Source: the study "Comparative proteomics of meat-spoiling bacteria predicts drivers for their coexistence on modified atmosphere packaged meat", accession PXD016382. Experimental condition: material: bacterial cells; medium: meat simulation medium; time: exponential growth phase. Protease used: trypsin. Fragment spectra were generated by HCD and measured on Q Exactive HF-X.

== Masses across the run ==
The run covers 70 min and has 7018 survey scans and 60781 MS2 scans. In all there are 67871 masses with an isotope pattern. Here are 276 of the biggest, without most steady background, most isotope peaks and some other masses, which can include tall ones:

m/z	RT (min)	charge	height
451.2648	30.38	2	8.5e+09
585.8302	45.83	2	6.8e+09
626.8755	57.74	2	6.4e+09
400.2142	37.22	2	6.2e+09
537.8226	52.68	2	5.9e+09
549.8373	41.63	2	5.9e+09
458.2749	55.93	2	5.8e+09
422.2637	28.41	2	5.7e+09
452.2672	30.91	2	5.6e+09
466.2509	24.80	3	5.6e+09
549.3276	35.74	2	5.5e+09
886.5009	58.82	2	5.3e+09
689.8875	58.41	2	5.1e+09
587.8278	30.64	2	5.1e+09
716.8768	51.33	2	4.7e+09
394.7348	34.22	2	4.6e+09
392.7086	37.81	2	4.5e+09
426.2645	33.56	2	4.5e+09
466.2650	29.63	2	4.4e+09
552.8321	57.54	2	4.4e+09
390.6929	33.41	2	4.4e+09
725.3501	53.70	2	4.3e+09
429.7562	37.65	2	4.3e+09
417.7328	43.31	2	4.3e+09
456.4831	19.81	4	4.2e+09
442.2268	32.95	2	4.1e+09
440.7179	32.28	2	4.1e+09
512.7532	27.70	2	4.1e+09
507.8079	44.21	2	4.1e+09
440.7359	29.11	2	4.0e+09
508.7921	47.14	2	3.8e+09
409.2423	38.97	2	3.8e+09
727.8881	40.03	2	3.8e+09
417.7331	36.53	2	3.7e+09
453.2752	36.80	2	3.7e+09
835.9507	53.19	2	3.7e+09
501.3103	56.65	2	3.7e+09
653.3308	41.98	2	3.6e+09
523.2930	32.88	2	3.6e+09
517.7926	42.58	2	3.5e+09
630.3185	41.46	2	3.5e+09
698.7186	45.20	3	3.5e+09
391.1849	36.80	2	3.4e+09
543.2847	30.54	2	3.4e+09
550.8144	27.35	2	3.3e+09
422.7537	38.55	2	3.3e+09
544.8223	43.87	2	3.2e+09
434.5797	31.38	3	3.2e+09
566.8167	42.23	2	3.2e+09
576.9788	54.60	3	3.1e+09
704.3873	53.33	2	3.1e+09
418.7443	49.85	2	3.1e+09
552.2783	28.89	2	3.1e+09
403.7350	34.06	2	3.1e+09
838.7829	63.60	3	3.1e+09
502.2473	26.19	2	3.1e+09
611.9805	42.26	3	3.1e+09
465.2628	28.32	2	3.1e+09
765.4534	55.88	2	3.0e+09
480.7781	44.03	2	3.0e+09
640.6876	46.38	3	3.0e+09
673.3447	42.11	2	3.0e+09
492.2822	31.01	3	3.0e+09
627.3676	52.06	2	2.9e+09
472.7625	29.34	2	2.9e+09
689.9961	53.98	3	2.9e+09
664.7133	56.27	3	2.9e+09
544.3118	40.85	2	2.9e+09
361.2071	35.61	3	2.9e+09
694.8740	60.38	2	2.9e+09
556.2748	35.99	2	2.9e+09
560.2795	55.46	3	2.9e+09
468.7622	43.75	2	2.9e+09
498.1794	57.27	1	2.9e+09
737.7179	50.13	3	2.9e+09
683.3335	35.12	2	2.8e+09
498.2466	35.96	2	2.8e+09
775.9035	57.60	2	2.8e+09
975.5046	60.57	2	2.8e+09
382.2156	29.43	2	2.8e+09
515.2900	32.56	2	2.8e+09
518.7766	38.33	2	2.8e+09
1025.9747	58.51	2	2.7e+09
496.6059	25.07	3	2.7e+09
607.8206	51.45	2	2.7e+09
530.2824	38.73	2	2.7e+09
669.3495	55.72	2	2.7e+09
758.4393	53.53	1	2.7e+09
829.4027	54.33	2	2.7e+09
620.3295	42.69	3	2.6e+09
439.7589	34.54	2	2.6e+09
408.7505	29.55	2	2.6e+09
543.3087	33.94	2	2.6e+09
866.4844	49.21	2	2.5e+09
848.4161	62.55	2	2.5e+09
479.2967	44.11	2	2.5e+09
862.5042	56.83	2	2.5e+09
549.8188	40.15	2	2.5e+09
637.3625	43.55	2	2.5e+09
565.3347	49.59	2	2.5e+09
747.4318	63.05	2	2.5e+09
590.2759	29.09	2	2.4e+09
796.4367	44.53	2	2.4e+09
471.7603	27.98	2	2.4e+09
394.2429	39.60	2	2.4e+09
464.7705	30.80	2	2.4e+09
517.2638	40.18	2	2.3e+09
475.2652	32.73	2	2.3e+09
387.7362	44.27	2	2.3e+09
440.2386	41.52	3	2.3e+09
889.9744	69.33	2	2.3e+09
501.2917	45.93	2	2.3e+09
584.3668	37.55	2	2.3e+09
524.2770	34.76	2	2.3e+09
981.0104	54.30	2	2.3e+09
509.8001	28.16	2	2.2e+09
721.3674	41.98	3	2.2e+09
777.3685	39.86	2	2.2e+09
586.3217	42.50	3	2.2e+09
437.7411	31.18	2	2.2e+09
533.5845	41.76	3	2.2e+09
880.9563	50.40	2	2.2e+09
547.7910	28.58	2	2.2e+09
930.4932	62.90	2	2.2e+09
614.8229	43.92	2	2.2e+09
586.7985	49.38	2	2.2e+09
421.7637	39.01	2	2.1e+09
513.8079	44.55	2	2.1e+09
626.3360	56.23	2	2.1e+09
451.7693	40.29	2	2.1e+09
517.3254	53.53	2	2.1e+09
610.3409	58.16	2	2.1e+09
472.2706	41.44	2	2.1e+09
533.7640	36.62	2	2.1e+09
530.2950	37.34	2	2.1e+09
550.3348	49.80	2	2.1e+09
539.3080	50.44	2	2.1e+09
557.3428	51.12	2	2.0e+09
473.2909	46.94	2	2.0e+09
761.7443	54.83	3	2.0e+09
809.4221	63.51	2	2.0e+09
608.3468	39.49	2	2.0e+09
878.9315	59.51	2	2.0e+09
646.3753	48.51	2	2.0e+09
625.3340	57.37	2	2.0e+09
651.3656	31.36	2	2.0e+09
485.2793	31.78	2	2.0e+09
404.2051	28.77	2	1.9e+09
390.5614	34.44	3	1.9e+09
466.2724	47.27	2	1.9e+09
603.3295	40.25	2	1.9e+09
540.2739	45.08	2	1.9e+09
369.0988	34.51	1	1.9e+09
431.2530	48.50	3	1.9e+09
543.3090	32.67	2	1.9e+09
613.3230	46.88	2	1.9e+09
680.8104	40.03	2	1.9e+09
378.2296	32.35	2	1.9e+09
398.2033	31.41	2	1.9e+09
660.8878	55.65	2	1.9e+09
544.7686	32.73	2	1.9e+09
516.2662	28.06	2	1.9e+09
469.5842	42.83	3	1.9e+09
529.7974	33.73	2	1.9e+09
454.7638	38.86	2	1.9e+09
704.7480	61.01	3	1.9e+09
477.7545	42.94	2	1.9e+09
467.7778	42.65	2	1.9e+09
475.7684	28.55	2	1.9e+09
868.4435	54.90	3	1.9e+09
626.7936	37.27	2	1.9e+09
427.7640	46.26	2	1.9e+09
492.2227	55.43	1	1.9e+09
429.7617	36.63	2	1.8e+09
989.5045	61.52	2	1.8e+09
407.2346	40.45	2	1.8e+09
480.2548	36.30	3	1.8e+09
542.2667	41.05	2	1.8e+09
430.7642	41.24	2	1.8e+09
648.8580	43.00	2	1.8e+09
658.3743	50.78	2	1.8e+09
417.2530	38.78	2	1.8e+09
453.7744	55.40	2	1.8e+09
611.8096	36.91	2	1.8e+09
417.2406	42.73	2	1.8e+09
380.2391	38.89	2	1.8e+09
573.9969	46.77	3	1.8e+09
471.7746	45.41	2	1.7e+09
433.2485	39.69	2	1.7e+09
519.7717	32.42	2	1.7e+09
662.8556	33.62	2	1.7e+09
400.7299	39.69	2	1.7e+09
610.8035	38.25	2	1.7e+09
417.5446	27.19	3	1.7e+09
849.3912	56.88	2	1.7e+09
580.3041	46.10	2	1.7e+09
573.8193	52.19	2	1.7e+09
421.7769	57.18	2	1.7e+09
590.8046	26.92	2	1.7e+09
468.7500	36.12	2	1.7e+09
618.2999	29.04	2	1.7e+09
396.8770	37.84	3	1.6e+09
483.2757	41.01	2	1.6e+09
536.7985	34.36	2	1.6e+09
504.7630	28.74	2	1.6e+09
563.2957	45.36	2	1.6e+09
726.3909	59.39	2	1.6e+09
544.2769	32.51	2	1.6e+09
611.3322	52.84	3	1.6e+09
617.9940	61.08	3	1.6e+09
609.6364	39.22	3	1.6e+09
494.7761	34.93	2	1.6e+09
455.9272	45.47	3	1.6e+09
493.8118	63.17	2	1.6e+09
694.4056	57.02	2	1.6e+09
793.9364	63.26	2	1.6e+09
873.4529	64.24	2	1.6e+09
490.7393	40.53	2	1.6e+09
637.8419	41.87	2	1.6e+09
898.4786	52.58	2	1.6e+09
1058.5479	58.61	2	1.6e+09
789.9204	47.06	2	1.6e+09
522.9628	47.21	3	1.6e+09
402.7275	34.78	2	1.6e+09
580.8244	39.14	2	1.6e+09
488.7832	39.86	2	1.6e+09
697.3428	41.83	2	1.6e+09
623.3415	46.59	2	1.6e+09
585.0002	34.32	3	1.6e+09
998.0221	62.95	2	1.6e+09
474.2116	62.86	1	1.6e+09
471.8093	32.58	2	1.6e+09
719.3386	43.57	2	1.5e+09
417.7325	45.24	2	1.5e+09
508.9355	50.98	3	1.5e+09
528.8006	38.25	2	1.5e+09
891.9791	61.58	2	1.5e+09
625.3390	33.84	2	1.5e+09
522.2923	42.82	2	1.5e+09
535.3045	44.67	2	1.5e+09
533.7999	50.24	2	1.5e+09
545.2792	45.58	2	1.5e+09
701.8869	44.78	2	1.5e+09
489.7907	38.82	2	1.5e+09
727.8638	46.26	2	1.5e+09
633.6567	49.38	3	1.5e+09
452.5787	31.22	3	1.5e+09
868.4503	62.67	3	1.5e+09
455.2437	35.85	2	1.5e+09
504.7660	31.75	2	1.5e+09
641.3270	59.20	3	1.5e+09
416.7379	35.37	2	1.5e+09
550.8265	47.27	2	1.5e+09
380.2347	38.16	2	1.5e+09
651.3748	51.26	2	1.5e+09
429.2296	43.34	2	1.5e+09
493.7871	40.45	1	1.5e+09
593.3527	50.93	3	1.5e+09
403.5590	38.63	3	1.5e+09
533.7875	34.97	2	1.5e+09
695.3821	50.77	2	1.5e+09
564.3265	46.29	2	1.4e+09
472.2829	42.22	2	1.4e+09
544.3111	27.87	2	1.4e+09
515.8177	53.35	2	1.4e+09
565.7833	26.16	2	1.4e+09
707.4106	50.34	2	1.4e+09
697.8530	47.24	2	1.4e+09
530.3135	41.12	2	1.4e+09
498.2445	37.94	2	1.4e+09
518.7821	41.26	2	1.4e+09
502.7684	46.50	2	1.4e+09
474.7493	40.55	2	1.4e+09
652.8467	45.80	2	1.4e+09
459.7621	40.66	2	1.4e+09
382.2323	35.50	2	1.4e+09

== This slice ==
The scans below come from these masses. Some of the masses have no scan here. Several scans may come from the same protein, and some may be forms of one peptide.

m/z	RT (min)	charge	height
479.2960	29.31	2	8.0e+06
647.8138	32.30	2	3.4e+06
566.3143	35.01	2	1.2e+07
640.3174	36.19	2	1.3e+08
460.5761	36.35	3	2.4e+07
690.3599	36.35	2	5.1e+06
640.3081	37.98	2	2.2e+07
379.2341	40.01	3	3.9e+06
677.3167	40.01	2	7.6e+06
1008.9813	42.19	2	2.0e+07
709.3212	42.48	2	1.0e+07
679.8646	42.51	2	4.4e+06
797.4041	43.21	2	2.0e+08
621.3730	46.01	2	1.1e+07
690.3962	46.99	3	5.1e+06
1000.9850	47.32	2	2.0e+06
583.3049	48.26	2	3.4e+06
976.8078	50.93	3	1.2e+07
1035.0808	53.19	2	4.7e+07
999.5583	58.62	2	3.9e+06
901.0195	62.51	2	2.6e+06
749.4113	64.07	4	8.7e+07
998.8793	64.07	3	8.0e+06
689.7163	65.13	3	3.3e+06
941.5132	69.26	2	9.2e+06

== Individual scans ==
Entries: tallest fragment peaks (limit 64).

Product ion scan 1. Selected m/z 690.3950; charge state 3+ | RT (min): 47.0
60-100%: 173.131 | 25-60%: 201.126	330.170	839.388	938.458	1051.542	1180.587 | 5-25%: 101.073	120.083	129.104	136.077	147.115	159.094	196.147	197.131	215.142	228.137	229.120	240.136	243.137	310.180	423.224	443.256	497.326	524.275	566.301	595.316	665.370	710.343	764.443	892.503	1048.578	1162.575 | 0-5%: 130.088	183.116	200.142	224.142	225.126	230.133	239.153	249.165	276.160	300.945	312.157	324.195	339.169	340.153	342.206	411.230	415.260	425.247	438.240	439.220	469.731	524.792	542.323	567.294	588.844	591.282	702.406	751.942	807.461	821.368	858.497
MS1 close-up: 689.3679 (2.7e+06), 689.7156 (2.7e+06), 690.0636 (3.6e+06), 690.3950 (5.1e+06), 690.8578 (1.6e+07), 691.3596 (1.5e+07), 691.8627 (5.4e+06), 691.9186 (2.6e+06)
Leading candidate: (pyro)-QIDVQVVQKPETAVQLYK (0.90)
Source protein: Peptide ABC transporter substrate-binding protein (KIJ07_01280, A0ABS7V131)
Identified fragments:
101.073  imm(Q)
129.104  y1-H2O
130.088  y1-NH3
136.077  imm(Y)
147.115  y1
197.131  a2
225.126  b2
310.180  y2
312.157  a3
340.153  b3
411.230  a4
439.220  b4
524.792  y9^2+
588.844  y10^2+
702.406  y12^2+
751.942  y13^2+
807.461  y14-NH3^2+
1048.578  y9
Probable second peptide in the scan: TVEIVEDATFEK [z=2] - b2 201.126, y2 276.160, b3 330.170, b4 443.256, y4 524.275, b5 542.323, y5 595.316, y6 710.343, y7 839.388, y8 938.458, y9 1051.542, y10 1180.587

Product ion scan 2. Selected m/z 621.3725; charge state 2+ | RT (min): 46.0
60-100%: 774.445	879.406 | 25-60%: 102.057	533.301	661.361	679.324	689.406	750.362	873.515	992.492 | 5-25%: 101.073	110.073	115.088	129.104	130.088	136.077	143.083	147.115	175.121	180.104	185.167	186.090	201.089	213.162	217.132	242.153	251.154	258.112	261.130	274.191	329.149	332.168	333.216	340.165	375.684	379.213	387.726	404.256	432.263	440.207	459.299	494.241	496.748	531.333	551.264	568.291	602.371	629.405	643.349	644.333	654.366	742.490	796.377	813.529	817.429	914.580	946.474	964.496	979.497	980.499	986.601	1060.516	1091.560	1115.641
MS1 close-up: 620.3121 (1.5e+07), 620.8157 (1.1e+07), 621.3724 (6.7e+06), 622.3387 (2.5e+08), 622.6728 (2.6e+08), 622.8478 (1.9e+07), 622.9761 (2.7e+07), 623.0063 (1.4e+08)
Leading candidate: AAGQTALGIGLAAK (0.90)
Source protein: Beta-phosphoglucomutase (pgmB, A0AB35G1B1)
Identified fragments:
101.073  imm(Q)
115.088  a2
129.104  y1-H2O
130.088  y1-NH3
143.083  b2
147.115  y1
459.299  y5
629.405  y7
742.490  y8
813.529  y9
914.580  y10
Probable second peptide in the scan: HLQDGQAELVLQEASVK [z=3] - b2 251.154, y3 333.216, b3 379.213, y4 404.256, b4 494.241, y5 533.301, b5 551.264, y6 661.361, b6 679.324, b7 750.362, y7 774.445, y8 873.515, b8 879.406, y9 986.601, b9 992.492, b10 1091.560, y10 1115.641

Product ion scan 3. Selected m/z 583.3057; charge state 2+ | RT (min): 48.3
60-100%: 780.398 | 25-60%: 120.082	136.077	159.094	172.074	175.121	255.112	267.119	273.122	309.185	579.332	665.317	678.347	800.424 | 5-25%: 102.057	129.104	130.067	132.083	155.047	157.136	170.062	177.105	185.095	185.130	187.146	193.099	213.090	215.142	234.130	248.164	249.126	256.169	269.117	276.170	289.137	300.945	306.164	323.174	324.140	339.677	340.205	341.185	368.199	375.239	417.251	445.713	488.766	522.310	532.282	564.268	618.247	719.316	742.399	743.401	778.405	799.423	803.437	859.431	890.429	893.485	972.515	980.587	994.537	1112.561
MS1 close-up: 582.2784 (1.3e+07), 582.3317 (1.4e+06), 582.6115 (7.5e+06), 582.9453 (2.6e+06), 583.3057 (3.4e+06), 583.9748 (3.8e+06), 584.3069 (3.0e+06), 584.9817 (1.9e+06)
Leading candidate: GNTITFDLER (0.99)
Source protein: Peptide ABC transporter substrate-binding protein (KIJ07_01280, A0ABS7V131)
Identified fragments:
102.057  imm(E)
120.082  imm(F)
155.047  b2-NH3
172.074  b2
175.121  y1
255.112  b3-H2O
273.122  b3
368.199  b4-H2O
417.251  y3
488.766  y8-H2O^2+
532.282  y4
780.398  y6
893.485  y7
994.537  y8

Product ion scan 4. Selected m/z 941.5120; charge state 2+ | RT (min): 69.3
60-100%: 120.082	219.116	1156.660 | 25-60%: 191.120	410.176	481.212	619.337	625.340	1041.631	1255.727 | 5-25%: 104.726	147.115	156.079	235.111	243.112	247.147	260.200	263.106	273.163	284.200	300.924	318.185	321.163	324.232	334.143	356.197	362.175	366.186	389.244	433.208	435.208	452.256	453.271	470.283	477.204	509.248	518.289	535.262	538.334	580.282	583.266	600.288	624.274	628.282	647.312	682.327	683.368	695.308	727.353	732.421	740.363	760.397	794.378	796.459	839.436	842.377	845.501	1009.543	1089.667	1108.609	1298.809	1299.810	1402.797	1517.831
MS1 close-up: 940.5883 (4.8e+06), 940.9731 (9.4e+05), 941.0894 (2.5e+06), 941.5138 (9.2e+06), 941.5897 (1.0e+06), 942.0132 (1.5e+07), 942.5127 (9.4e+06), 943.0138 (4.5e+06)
Leading candidate: LGIIDDFVGIVDPATLSH (0.99)
Source protein: Beta-phosphoglucomutase (pgmB, A0AB35G1B1)
Identified fragments:
120.082  imm(F)
156.079  y1
243.112  y2
284.200  b3
356.197  y3
619.337  y12-H2O^2+
625.340  y6
740.363  y7
839.436  y8
1009.543  y10
1108.609  y11

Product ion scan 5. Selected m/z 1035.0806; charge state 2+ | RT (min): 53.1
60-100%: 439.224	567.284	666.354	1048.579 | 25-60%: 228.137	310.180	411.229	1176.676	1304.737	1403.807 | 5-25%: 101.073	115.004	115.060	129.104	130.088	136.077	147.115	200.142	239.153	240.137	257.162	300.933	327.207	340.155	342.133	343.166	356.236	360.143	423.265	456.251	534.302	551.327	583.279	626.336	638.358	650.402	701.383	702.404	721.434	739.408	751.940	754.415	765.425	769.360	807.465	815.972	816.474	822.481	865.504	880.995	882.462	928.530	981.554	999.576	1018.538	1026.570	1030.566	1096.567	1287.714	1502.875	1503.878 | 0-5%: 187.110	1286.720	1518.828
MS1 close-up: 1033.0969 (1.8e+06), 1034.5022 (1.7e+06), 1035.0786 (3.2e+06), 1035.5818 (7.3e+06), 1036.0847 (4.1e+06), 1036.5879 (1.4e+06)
Same neutral mass as scan 1, in a different charge state, but 6 min later. Shared peaks include scan 1's b3, b4, y1, y2, y9, y12^2+ and y13^2+.
Leading candidate: (pyro)-QIDVQVVQKPETAVQLYK (0.99)
Source protein: Peptide ABC transporter substrate-binding protein (KIJ07_01280, A0ABS7V131)
Identified fragments:
101.073  imm(Q)
129.104  y1-H2O
130.088  y1-NH3
136.077  imm(Y)
147.115  y1
200.142  VQ-CO internal
228.137  VQ internal
257.162  QK internal
310.180  y2
327.207  VQV internal
340.155  b3
343.166  DVQ internal
356.236  VQK internal
411.229  a4
423.265  y3
439.224  b4
456.251  IDVQ internal
534.302  y4-NH3
551.327  y4
567.284  b5
638.358  a6
666.354  b6
701.383  b13-H2O^2+
702.404  y12^2+
721.434  y6
751.940  y13^2+
765.425  b7
807.465  y14-NH3^2+
815.972  y14^2+
816.474  y14^2+ isotope
822.481  y7
865.504  y15^2+
1026.570  precursor-NH3^2+
1030.566  y9-H2O
1048.579  y9
1176.676  y10
1286.720  y11-H2O
1287.714  y11-NH3
1304.737  y11
1403.807  y12
1502.875  y13
1503.878  y13 isotope
1518.828  b14

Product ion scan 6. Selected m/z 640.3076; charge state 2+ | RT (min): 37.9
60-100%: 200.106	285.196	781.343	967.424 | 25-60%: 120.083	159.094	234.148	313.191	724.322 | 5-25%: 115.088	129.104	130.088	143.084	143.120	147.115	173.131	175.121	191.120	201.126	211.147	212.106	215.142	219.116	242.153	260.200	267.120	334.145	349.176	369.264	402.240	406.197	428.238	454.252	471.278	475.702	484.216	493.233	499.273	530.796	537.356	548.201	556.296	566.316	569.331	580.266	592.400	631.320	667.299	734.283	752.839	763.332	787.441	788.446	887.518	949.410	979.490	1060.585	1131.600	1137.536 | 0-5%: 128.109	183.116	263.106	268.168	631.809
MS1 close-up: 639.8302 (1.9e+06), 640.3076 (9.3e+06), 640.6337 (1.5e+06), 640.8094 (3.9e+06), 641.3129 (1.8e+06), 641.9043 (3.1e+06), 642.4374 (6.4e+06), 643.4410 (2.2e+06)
Leading candidate: AAGLWGGSSSGN(deam)SK (0.99)
Source protein: Peptide ABC transporter substrate-binding protein (KIJ07_01280, A0ABS7V131)
Identified fragments:
115.088  a2
129.104  y1-H2O
130.088  y1-NH3
143.084  b2
147.115  y1
159.094  imm(W)
200.106  b3
234.148  y2
242.153  AGL internal
285.196  a4
313.191  b4
349.176  y3
406.197  y4
428.238  AGLW internal
471.278  a5
475.702  y10-NH3^2+
484.216  y10^2+
493.233  y5
499.273  b5
556.296  b6
580.266  y6
667.299  y7
724.322  y8
763.332  y9-H2O
781.343  y9
949.410  y10-H2O
967.424  y10
1137.536  y12

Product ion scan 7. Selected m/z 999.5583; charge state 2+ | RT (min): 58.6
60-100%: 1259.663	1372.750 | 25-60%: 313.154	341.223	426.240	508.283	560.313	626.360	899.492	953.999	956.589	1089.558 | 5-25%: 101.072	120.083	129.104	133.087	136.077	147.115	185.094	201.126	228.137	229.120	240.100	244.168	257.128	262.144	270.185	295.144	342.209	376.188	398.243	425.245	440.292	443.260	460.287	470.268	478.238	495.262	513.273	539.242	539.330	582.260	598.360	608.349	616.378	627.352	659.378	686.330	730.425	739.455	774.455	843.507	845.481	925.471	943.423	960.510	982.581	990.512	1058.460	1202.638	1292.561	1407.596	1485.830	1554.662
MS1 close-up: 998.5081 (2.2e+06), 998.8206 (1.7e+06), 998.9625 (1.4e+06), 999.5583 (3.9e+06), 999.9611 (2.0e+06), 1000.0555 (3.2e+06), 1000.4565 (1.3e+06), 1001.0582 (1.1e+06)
Leading candidate: LSPSQIIGLEDASAGVEAIK (0.99)
Source protein: Beta-phosphoglucomutase (pgmB, A0AB35G1B1)
Identified fragments:
101.072  imm(Q)
129.104  y1-H2O
147.115  y1
201.126  b2
228.137  AGV internal
270.185  a3
295.144  PSQ-H2O internal
313.154  PSQ internal
426.240  PSQI internal
443.260  y4-NH3
460.287  y4
495.262  b5-H2O
513.273  b5
598.360  y6-H2O
608.349  b6-H2O
616.378  y6
626.360  b6
774.455  y8
845.481  y9
899.492  y18^2+
960.510  y10
1089.558  y11
1202.638  y12
1259.663  y13
1372.750  y14
1485.830  y15

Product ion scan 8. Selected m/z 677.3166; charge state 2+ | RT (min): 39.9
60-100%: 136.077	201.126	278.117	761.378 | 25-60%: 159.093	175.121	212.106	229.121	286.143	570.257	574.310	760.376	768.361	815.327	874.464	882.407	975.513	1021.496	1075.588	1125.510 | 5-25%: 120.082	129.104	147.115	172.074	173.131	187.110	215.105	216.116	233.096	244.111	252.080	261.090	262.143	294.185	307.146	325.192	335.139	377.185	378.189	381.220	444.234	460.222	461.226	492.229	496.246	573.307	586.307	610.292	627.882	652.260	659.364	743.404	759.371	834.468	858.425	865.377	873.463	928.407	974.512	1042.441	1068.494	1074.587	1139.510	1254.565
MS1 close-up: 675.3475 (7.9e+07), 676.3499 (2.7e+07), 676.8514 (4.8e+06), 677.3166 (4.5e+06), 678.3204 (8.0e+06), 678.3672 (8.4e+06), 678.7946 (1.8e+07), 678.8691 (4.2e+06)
Leading candidate: VEGWNGTNN(deam)SFK (0.95)
Source protein: Peptide ABC transporter substrate-binding protein (KIJ07_01280, A0ABS7V131)
Identified fragments:
120.082  imm(F)
129.104  y1-H2O
147.115  y1
159.093  imm(W)
201.126  a2
229.121  b2
286.143  b3
294.185  y2
381.220  y3
496.246  y4
610.292  y5
768.361  y7
865.377  y8-NH3
882.407  y8
1042.441  b10-H2O
1068.494  y9
1125.510  y10
1254.565  y11

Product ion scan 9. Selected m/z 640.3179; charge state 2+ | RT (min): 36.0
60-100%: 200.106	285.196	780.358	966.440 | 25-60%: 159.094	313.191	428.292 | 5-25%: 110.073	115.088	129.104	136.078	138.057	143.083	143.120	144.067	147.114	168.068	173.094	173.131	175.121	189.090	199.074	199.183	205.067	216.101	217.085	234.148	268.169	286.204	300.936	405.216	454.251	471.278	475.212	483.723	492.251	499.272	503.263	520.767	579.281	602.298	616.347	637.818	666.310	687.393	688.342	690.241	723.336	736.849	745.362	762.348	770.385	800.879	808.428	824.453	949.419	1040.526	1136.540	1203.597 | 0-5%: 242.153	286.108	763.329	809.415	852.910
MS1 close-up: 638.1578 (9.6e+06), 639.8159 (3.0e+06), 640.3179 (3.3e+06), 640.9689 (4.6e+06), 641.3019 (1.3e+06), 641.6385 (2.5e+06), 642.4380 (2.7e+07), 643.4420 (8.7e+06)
Leading candidate: AAGLWGGSSSGNSK via the M+1 peak (0.99)
Source protein: Peptide ABC transporter substrate-binding protein (KIJ07_01280, A0ABS7V131)
Identified fragments:
115.088  a2
129.104  y1-H2O
143.083  b2
147.114  y1
159.094  imm(W)
200.106  b3
234.148  y2
242.153  AGL internal
285.196  a4
313.191  b4
405.216  y4
471.278  a5
483.723  y10^2+
492.251  y5
499.272  b5
579.281  y6
666.310  y7
723.336  y8
762.348  y9-H2O
763.329  y9-NH3
780.358  y9
949.419  y10-NH3
966.440  y10
1136.540  y12

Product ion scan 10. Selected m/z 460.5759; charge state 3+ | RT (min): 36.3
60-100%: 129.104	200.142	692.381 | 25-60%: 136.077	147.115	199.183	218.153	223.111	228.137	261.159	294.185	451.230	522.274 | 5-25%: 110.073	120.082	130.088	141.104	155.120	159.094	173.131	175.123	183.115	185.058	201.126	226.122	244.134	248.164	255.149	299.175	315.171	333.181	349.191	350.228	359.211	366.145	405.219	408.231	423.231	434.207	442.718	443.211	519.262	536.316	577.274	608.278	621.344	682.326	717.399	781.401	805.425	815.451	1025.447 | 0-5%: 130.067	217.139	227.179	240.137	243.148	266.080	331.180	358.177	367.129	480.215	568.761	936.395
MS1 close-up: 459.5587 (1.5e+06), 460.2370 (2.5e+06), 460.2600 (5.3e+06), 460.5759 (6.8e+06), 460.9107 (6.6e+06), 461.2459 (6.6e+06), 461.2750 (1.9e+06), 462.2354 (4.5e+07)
Leading candidate: LIKNDNYWDAK (0.99)
Source protein: Peptide ABC transporter substrate-binding protein (KIJ07_01280, A0ABS7V131)
Identified fragments:
129.104  y1-H2O
130.088  y1-NH3
136.077  imm(Y)
147.115  y1
159.094  imm(W)
199.183  a2
200.142  y2-H2O
201.126  y2-NH3
218.153  y2
227.179  b2
315.171  y3-H2O
333.181  y3
358.177  KND internal
519.262  y4
568.761  y9-NH3^2+
577.274  y9^2+
682.326  y5
1025.447  y8
Probable second peptide in the scan: NIAVYSPR [z=2] - y1 175.123, b2 228.137, b3 299.175, y3 359.211, y4 522.274, y5 621.344, y6 692.381

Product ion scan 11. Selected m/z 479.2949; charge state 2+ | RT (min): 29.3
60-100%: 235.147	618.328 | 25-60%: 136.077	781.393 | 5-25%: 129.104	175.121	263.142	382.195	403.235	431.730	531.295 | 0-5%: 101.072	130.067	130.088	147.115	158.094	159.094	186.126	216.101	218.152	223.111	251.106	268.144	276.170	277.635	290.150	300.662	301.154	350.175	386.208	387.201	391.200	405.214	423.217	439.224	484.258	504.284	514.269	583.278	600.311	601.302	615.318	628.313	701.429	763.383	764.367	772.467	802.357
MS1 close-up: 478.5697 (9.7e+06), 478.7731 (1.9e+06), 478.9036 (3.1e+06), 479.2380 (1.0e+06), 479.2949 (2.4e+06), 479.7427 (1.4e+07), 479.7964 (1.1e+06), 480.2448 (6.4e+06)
Leading candidate: GKAQLELAK (0.50)
Source protein: Peptide ABC transporter substrate-binding protein (KIJ07_01280, A0ABS7V131), if the peptide is right
Identified fragments:
101.072  imm(Q)
129.104  y1-H2O
130.088  y1-NH3
147.115  y1
186.126  b2
218.152  y2
701.429  y6
772.467  y7

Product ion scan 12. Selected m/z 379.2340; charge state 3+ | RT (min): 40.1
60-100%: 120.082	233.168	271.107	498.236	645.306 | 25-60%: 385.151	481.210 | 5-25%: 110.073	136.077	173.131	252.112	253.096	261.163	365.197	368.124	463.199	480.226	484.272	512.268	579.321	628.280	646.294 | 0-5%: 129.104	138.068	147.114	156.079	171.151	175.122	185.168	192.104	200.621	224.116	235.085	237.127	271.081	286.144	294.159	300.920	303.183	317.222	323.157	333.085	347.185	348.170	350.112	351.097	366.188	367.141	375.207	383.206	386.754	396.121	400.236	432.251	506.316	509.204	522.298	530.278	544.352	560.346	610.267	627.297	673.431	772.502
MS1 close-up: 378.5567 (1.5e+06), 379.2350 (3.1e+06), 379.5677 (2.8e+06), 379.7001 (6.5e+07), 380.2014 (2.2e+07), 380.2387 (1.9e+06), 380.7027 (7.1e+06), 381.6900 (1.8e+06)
Leading candidate: YTVVLKN(deam)GLK (0.80)
Source protein: Peptide ABC transporter substrate-binding protein (KIJ07_01280, A0ABS7V131), if the peptide is right
Identified fragments:
129.104  y1-H2O
136.077  imm(Y)
147.114  y1
237.127  a2
317.222  y3
386.754  y7^2+
432.251  y4
560.346  y5
673.431  y6
772.502  y7

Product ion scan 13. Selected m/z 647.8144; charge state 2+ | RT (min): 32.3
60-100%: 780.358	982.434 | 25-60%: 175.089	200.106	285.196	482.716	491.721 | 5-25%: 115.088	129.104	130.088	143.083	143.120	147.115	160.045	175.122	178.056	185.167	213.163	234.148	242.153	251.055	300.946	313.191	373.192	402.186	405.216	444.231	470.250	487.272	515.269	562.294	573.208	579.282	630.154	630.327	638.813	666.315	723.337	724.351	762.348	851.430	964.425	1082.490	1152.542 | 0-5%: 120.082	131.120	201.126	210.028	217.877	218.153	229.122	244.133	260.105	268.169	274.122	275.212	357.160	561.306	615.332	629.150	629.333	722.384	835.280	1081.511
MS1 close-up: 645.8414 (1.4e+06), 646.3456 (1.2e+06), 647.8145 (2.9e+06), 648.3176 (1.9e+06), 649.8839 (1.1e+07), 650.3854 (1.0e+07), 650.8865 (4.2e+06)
Against scan 6, this peptide measures about 15.01 Da heavier. Shared peaks include scan 6's b2, b3, b4, y1 and y2. Moved by the same mass, divided by the ion's charge: scan 6's y10 to 982.434, y10^2+ to 491.721, y12 to 1152.542.
Leading candidate: AAGLW(ox)GGSSSGNSK (0.90)
Source protein: Peptide ABC transporter substrate-binding protein (KIJ07_01280, A0ABS7V131)
Identified fragments:
115.088  a2
129.104  y1-H2O
130.088  y1-NH3
143.083  b2
147.115  y1
200.106  b3
234.148  y2
242.153  AGL internal
260.105  W(ox)G internal
285.196  a4
313.191  b4
373.192  GLW(ox) internal
405.216  y4
444.231  AGLW(ox) internal
482.716  y10-H2O^2+
487.272  a5
491.721  y10^2+
515.269  b5
579.282  y6
638.813  precursor-H2O^2+
666.315  y7
723.337  y8
762.348  y9-H2O
780.358  y9
964.425  y10-H2O
982.434  y10
1152.542  y12

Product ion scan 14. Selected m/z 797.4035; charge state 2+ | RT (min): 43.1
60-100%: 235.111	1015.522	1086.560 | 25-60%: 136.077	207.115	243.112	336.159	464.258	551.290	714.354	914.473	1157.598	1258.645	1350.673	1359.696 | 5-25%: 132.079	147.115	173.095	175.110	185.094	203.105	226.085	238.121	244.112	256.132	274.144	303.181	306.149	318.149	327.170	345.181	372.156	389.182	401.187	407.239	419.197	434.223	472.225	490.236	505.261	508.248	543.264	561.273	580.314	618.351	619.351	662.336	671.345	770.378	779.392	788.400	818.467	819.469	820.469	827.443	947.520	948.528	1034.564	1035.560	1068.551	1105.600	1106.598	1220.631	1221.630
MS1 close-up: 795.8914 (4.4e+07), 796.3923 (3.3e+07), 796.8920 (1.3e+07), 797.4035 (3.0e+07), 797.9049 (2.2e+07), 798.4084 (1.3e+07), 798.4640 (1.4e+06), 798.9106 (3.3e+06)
Leading candidate: YATTAATSLYSGPYK (0.99)
Source protein: Peptide ABC transporter substrate-binding protein (KIJ07_01280, A0ABS7V131)
Identified fragments:
136.077  imm(Y)
147.115  y1
173.095  AT internal
175.110  TT-CO internal
185.094  TT-H2O internal
203.105  TT internal
207.115  a2
235.111  b2
256.132  ATT-H2O internal
274.144  ATT internal
318.149  b3-H2O
336.159  b3
345.181  ATTA internal
419.197  b4-H2O
464.258  y4
490.236  b5-H2O
508.248  b5
551.290  y5
561.273  b6-H2O
671.345  y13-H2O^2+
714.354  y6
788.400  precursor-H2O^2+
827.443  y7
914.473  y8
1015.522  y9
1068.551  y10-H2O
1086.560  y10
1157.598  y11
1258.645  y12
1359.696  y13
Probable second peptide in the scan: NQEDASQSILAMQR [z=2] - b2 243.112, y2 303.181, b3 372.156, y3 434.223, y4 505.261, y5 618.351, y7 818.467

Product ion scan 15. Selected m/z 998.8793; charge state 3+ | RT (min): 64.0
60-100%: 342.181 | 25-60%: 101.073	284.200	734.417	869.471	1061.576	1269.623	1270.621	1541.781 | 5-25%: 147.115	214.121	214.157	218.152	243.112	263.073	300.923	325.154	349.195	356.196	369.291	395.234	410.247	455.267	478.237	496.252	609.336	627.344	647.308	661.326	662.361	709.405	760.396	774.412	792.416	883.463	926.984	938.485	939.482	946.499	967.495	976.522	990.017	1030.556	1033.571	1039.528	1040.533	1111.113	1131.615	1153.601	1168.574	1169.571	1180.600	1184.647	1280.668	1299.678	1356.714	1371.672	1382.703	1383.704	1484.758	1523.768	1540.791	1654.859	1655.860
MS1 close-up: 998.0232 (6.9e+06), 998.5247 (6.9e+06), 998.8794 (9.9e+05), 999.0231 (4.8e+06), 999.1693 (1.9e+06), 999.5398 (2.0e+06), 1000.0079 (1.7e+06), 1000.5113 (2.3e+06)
Leading candidate: LGIIDDFVGIVDPATLSHGKPDPEIFTK (0.90)
Source protein: Beta-phosphoglucomutase (pgmB, A0AB35G1B1)
Identified fragments:
147.115  y1
284.200  b3
395.234  y3
609.336  b6-H2O
627.344  b6
734.417  y6
774.412  b7
869.471  y16^2+
926.984  y17^2+
946.499  y8
976.522  y18^2+
1061.576  y20^2+
1111.113  y21^2+
1131.615  y10
1184.647  y22^2+
1299.678  y24^2+
Probable second peptide in the scan: VNQIGTLTETFEAIEMAK [z=2] - b2 214.121, y2 218.152, b3 342.181, y3 349.195, b4 455.267, y4 478.237, y6 662.361, y9 1039.528, y10 1168.574, y11 1269.623, y12 1382.703

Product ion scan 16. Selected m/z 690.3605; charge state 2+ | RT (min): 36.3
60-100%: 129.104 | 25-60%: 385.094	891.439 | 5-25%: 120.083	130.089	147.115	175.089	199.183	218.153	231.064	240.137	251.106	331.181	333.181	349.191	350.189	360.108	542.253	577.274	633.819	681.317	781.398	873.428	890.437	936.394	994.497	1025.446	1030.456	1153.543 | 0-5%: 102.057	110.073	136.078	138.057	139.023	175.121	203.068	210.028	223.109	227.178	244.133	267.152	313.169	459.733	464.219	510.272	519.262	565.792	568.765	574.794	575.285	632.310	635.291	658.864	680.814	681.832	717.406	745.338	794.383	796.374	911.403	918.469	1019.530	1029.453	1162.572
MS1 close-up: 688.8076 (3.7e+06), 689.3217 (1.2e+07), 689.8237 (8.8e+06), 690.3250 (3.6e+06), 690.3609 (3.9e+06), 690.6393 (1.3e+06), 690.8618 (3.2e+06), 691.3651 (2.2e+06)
Same neutral mass as scan 10, at another charge and at about the same time. The peaks in common include scan 10's b2, y1, y2, y3, y4, y8 and y9^2+.
Leading candidate: LIKNDNYWDAK (0.99)
Source protein: Peptide ABC transporter substrate-binding protein (KIJ07_01280, A0ABS7V131)
Identified fragments:
129.104  y1-H2O
130.089  y1-NH3
136.078  imm(Y)
147.115  y1
199.183  a2
218.153  y2
227.178  b2
333.181  y3
519.262  y4
568.765  y9-NH3^2+
577.274  y9^2+
633.819  y10^2+
796.374  y6
911.403  y7
1025.446  y8
1153.543  y9
1162.572  b9

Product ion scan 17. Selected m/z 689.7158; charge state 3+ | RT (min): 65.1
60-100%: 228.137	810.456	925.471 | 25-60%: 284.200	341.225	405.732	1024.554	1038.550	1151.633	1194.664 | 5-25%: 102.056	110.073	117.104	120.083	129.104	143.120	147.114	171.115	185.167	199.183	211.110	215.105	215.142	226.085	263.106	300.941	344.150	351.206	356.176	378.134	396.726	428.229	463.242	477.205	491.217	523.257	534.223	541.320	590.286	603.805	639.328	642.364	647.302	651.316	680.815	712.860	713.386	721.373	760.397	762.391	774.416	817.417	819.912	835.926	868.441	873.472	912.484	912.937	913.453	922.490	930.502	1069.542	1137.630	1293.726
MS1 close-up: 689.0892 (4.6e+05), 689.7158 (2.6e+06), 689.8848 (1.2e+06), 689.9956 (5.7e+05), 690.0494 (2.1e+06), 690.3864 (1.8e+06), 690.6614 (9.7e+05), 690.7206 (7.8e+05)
Compared with scan 4, this peptide measures about 185.12 Da heavier. Shared peaks include scan 4's b3. Shifted by that mass: scan 4's y2 to 428.229 (y4 here), y3 to 541.320 (y5 here), y6 to 810.456 (y8 here), y7 to 925.471 (y9 here), y8 to 1024.554 (y10 here).
Leading candidate: LGIIDDFVGIVDPATLSHGK (0.99)
Source protein: Beta-phosphoglucomutase (pgmB, A0AB35G1B1)
Identified fragments:
110.073  imm(H)
120.083  imm(F)
129.104  y1-H2O
143.120  a2
147.114  y1
171.115  b2
215.105  VD internal
215.142  TL internal
263.106  DF internal
284.200  b3
344.150  IDD internal
378.134  DDF internal
396.726  y8-H2O^2+
405.732  y8^2+
428.229  y4
463.242  y9^2+
477.205  DDFV internal
491.217  IDDF internal
541.320  y5
642.364  y6
774.416  b7
810.456  y8
835.926  y16^2+
873.472  b8
912.484  b9-H2O
925.471  y9
930.502  b9
1024.554  y10
1137.630  y11
1194.664  y12
1293.726  y13

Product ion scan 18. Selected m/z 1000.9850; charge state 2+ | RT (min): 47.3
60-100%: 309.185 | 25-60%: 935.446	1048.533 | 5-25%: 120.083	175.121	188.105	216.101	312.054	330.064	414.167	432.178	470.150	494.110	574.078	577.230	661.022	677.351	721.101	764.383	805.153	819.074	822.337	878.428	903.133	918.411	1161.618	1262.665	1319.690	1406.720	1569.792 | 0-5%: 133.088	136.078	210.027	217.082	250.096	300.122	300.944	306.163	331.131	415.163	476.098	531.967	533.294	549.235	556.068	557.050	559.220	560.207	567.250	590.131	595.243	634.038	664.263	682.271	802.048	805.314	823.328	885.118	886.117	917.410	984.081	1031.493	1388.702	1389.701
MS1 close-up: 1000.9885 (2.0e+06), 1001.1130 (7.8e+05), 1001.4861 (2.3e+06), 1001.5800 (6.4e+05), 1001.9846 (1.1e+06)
Leading candidate: NTDTYSGTIIGNSGSNLMR (0.99)
Source protein: Peptide ABC transporter substrate-binding protein (KIJ07_01280, A0ABS7V131)
Identified fragments:
136.078  imm(Y)
175.121  y1
188.105  a2
216.101  b2
217.082  TD internal
306.163  y2
331.131  b3
414.167  b4-H2O
432.178  b4
533.294  y4
567.250  a5
577.230  b5-H2O
595.243  b5
664.263  b6-H2O
677.351  y6
682.271  b6
764.383  y7
822.337  b8-H2O
823.328  b8-NH3
878.428  y8
918.411  y9-NH3
935.446  y9
1031.493  y10-NH3
1048.533  y10
1161.618  y11
1262.665  y12
1319.690  y13
1388.702  y14-H2O
1389.701  y14-NH3
1406.720  y14
1569.792  y15

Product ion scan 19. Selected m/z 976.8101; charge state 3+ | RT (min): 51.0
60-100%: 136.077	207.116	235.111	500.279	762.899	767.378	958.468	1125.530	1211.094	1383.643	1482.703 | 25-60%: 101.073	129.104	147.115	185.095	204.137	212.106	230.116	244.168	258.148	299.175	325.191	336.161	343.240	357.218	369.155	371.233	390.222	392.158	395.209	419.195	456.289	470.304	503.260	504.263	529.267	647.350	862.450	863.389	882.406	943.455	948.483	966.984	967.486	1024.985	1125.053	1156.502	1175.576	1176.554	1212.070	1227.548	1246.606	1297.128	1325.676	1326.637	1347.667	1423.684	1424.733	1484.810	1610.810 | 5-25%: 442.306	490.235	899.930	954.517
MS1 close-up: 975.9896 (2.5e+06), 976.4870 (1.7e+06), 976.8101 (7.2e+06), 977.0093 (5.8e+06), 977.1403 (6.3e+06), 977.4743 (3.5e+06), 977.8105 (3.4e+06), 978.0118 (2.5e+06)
Relative to scan 14, the neutral mass is about 1334.62 Da heavier. The peaks in common include scan 14's b2, b3 and y1.
Leading candidate: YATTAATSLYSGPYKVEGWN(deam)GTNNSFK (0.90)
Source protein: Peptide ABC transporter substrate-binding protein (KIJ07_01280, A0ABS7V131)
Identified fragments:
129.104  y1-H2O
136.077  imm(Y)
147.115  y1
207.116  a2
235.111  b2
336.161  b3
357.218  KVE internal
419.195  b4-H2O
490.235  b5-H2O
767.378  y7
862.450  b9-H2O
882.406  y8
899.930  y16^2+
943.455  y17^2+
1024.985  y18^2+
1125.053  y20^2+
1175.576  y21^2+
1211.094  y22^2+
1246.606  y23^2+
1297.128  y24^2+
1347.667  y25^2+

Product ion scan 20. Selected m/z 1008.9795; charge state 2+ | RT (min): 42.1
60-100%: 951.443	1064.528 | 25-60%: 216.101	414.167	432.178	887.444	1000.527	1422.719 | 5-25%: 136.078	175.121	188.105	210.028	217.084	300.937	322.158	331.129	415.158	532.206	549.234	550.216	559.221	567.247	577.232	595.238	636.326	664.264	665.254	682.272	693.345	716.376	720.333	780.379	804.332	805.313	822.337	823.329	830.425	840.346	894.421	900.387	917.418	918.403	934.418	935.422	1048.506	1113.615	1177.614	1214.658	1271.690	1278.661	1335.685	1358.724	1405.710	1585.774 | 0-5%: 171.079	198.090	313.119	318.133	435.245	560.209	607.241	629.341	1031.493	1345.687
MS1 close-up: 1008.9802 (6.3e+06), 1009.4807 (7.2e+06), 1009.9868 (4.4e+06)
Compared with scan 18, the neutral mass is about 15.99 Da heavier. The peaks in common include scan 18's b2, b3, b4, b5, b6 and y1. Shifted by that mass: scan 18's y2 to 322.158, y6 to 693.345, y7 to 780.379, y8 to 894.421, y9 to 951.443.
Leading candidate: NTDTYSGTIIGNSGSNLM(ox)R (0.99)
Source protein: Peptide ABC transporter substrate-binding protein (KIJ07_01280, A0ABS7V131)
Identified fragments:
136.078  imm(Y)
175.121  y1
188.105  a2
198.090  b2-H2O
216.101  b2
217.084  TD internal
313.119  b3-H2O
318.133  TDT internal
322.158  y2
331.129  b3
414.167  b4-H2O
432.178  b4
435.245  y3
567.247  a5
577.232  b5-H2O
595.238  b5
629.341  y6-CH4SO
636.326  y5
664.264  b6-H2O
665.254  b6-NH3
682.272  b6
693.345  y6
716.376  y7-CH4SO
780.379  y7
822.337  b8-H2O
823.329  b8-NH3
830.425  y8-CH4SO
840.346  b8
887.444  y9-CH4SO
894.421  y8
934.418  y9-NH3
935.422  b9-H2O
951.443  y9
1000.527  y10-CH4SO
1048.506  b10-H2O
1064.528  y10
1113.615  y11-CH4SO
1177.614  y11
1214.658  y12-CH4SO
1271.690  y13-CH4SO
1278.661  y12
1335.685  y13
1358.724  y14-CH4SO
1422.719  y14
1585.774  y15

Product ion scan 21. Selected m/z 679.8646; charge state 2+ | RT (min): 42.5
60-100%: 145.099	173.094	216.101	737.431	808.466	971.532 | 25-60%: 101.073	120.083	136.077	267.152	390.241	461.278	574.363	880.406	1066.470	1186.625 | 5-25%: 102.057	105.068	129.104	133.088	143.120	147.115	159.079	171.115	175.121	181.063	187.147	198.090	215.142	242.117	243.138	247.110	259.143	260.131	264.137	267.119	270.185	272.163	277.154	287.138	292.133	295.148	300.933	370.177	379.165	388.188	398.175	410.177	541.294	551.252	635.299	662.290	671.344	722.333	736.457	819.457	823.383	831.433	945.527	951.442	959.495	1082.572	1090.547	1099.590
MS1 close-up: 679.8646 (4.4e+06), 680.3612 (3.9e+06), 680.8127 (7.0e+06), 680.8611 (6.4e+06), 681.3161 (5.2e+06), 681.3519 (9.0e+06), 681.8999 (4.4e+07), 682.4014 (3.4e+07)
Leading candidate: TASQYAYLASGVK (0.90)
Source protein: Peptide ABC transporter substrate-binding protein (KIJ07_01280, A0ABS7V131)
Identified fragments:
101.073  imm(Q)
129.104  y1-H2O
136.077  imm(Y)
145.099  a2
147.115  y1
159.079  AS internal
173.094  b2
198.090  SQ-H2O internal
216.101  SQ internal
242.117  b3-H2O
264.137  QY-CO internal
272.163  LAS internal
287.138  ASQ internal
292.133  QY internal
370.177  b4-H2O
379.165  SQY internal
388.188  b4
390.241  y4
398.175  YAY internal
461.278  y5
541.294  y10-H2O^2+
551.252  b5
574.363  y6
671.344  precursor-NH3^2+
737.431  y7
808.466  y8
971.532  y9
1082.572  y10-NH3
1099.590  y10
1186.625  y11
Probable second peptide in the scan: FFDAGTSGGMSGAR [z=2] - y1 175.121, b2 295.148, b3 410.177, y7 635.299, y8 722.333, y9 823.383, y10 880.406, y11 951.442, y12 1066.470

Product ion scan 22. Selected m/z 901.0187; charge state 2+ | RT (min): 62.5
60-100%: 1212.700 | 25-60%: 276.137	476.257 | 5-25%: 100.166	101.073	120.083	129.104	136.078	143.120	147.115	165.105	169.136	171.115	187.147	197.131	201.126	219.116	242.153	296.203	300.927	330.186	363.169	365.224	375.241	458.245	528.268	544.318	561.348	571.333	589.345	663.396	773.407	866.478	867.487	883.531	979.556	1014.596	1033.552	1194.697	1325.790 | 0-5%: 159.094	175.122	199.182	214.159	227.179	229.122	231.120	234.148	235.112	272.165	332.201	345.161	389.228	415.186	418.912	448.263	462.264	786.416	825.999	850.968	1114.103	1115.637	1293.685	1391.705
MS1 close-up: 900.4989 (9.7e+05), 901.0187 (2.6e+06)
Leading candidate: LSFQLPTPIQTLDISK (0.99)
Source protein: Peptide ABC transporter substrate-binding protein (KIJ07_01280, A0ABS7V131)
Identified fragments:
101.073  imm(Q)
120.083  imm(F)
129.104  y1-H2O
147.115  y1
201.126  b2
214.159  QL-CO internal
229.122  LD internal
234.148  y2
235.112  SF internal
242.153  QL internal
276.137  FQ internal
330.186  b3-H2O
345.161  SFQ-H2O internal
363.169  SFQ internal
448.263  a4
458.245  b4-H2O
462.264  y4
476.257  b4
561.348  a5
571.333  b5-H2O
589.345  b5
663.396  y12^2+
1014.596  y9
1115.637  y10
1194.697  y11-H2O
1212.700  y11
1325.790  y12

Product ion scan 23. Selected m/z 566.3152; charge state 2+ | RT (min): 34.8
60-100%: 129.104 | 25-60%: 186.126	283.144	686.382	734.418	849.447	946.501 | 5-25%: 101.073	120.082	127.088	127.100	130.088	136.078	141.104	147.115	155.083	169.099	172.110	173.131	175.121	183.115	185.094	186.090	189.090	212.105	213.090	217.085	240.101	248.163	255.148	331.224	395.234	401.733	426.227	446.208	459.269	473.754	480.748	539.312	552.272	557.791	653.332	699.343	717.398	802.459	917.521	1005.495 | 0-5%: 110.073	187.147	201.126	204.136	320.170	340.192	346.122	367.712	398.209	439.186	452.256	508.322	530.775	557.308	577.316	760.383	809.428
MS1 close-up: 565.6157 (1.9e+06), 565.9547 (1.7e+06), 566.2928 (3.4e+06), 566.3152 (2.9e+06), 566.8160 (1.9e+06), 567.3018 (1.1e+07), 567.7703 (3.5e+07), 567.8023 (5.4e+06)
Against scan 15, the neutral mass is about 1863.00 Da lighter. Shared peaks include that scan's y1, y3, y6 and y8.
Leading candidate: GKPDPEIFTK (0.99)
Source protein: Beta-phosphoglucomutase (pgmB, A0AB35G1B1)
Identified fragments:
120.082  imm(F)
129.104  y1-H2O
130.088  y1-NH3
147.115  y1
169.099  b2-NH3
186.126  b2
248.163  y2
340.192  PEI internal
367.712  y6^2+
395.234  y3
398.209  b4
439.186  PDPE internal
473.754  y8^2+
508.322  y4
552.272  PDPEI internal
557.308  precursor-H2O^2+
699.343  PDPEIF internal
734.418  y6
849.447  y7
946.501  y8

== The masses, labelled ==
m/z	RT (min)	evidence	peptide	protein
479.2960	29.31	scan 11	GKAQLELAK (uncertain)	Peptide ABC transporter substrate-binding protein (A0ABS7V131), if the peptide is right
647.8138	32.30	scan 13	AAGLW(ox)GGSSSGNSK	Peptide ABC transporter substrate-binding protein (A0ABS7V131)
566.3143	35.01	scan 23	GKPDPEIFTK	pgmB
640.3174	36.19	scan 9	AAGLWGGSSSGNSK via the M+1 peak	Peptide ABC transporter substrate-binding protein (A0ABS7V131)
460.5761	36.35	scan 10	LIKNDNYWDAK	Peptide ABC transporter substrate-binding protein (A0ABS7V131)
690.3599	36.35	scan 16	LIKNDNYWDAK	Peptide ABC transporter substrate-binding protein (A0ABS7V131)
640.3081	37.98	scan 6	AAGLWGGSSSGN(deam)SK	Peptide ABC transporter substrate-binding protein (A0ABS7V131)
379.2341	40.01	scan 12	YTVVLKN(deam)GLK (uncertain)	Peptide ABC transporter substrate-binding protein (A0ABS7V131), if the peptide is right
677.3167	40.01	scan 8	VEGWNGTNN(deam)SFK	Peptide ABC transporter substrate-binding protein (A0ABS7V131)
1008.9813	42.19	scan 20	NTDTYSGTIIGNSGSNLM(ox)R	Peptide ABC transporter substrate-binding protein (A0ABS7V131)
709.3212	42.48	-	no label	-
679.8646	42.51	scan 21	TASQYAYLASGVK	Peptide ABC transporter substrate-binding protein (A0ABS7V131)
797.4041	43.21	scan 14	YATTAATSLYSGPYK	Peptide ABC transporter substrate-binding protein (A0ABS7V131)
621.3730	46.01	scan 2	AAGQTALGIGLAAK	pgmB
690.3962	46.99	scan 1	(pyro)-QIDVQVVQKPETAVQLYK	Peptide ABC transporter substrate-binding protein (A0ABS7V131)
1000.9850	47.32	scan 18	NTDTYSGTIIGNSGSNLMR	Peptide ABC transporter substrate-binding protein (A0ABS7V131)
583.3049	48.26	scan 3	GNTITFDLER	Peptide ABC transporter substrate-binding protein (A0ABS7V131)
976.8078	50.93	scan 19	YATTAATSLYSGPYKVEGWN(deam)GTNNSFK	Peptide ABC transporter substrate-binding protein (A0ABS7V131)
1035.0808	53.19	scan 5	(pyro)-QIDVQVVQKPETAVQLYK	Peptide ABC transporter substrate-binding protein (A0ABS7V131)
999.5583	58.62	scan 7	LSPSQIIGLEDASAGVEAIK	pgmB
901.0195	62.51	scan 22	LSFQLPTPIQTLDISK	Peptide ABC transporter substrate-binding protein (A0ABS7V131)
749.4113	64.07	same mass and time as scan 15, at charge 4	LGIIDDFVGIVDPATLSHGKPDPEIFTK	pgmB
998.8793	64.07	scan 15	LGIIDDFVGIVDPATLSHGKPDPEIFTK	pgmB
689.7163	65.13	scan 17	LGIIDDFVGIVDPATLSHGK	pgmB
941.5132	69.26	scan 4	LGIIDDFVGIVDPATLSH	pgmB

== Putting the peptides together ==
- Scans 1, 3, 5, 6, 8, 9, 10, 13, 14, 16, 18, 19, 20, 21 and 22: 10 peptides of Peptide ABC transporter substrate-binding protein (KIJ07_01280, A0ABS7V131). These scans cover residues 23-36, 38-72, 129-141, 162-171, 200-237 and 243-260 of its 545 residues. Scans 11 and 12 may belong here too.
- Scans 2, 4, 7, 15, 17 and 23: 6 peptides of Beta-phosphoglucomutase (pgmB, A0AB35G1B1). These scans cover residues 132-159 and 166-199 of its 226 residues.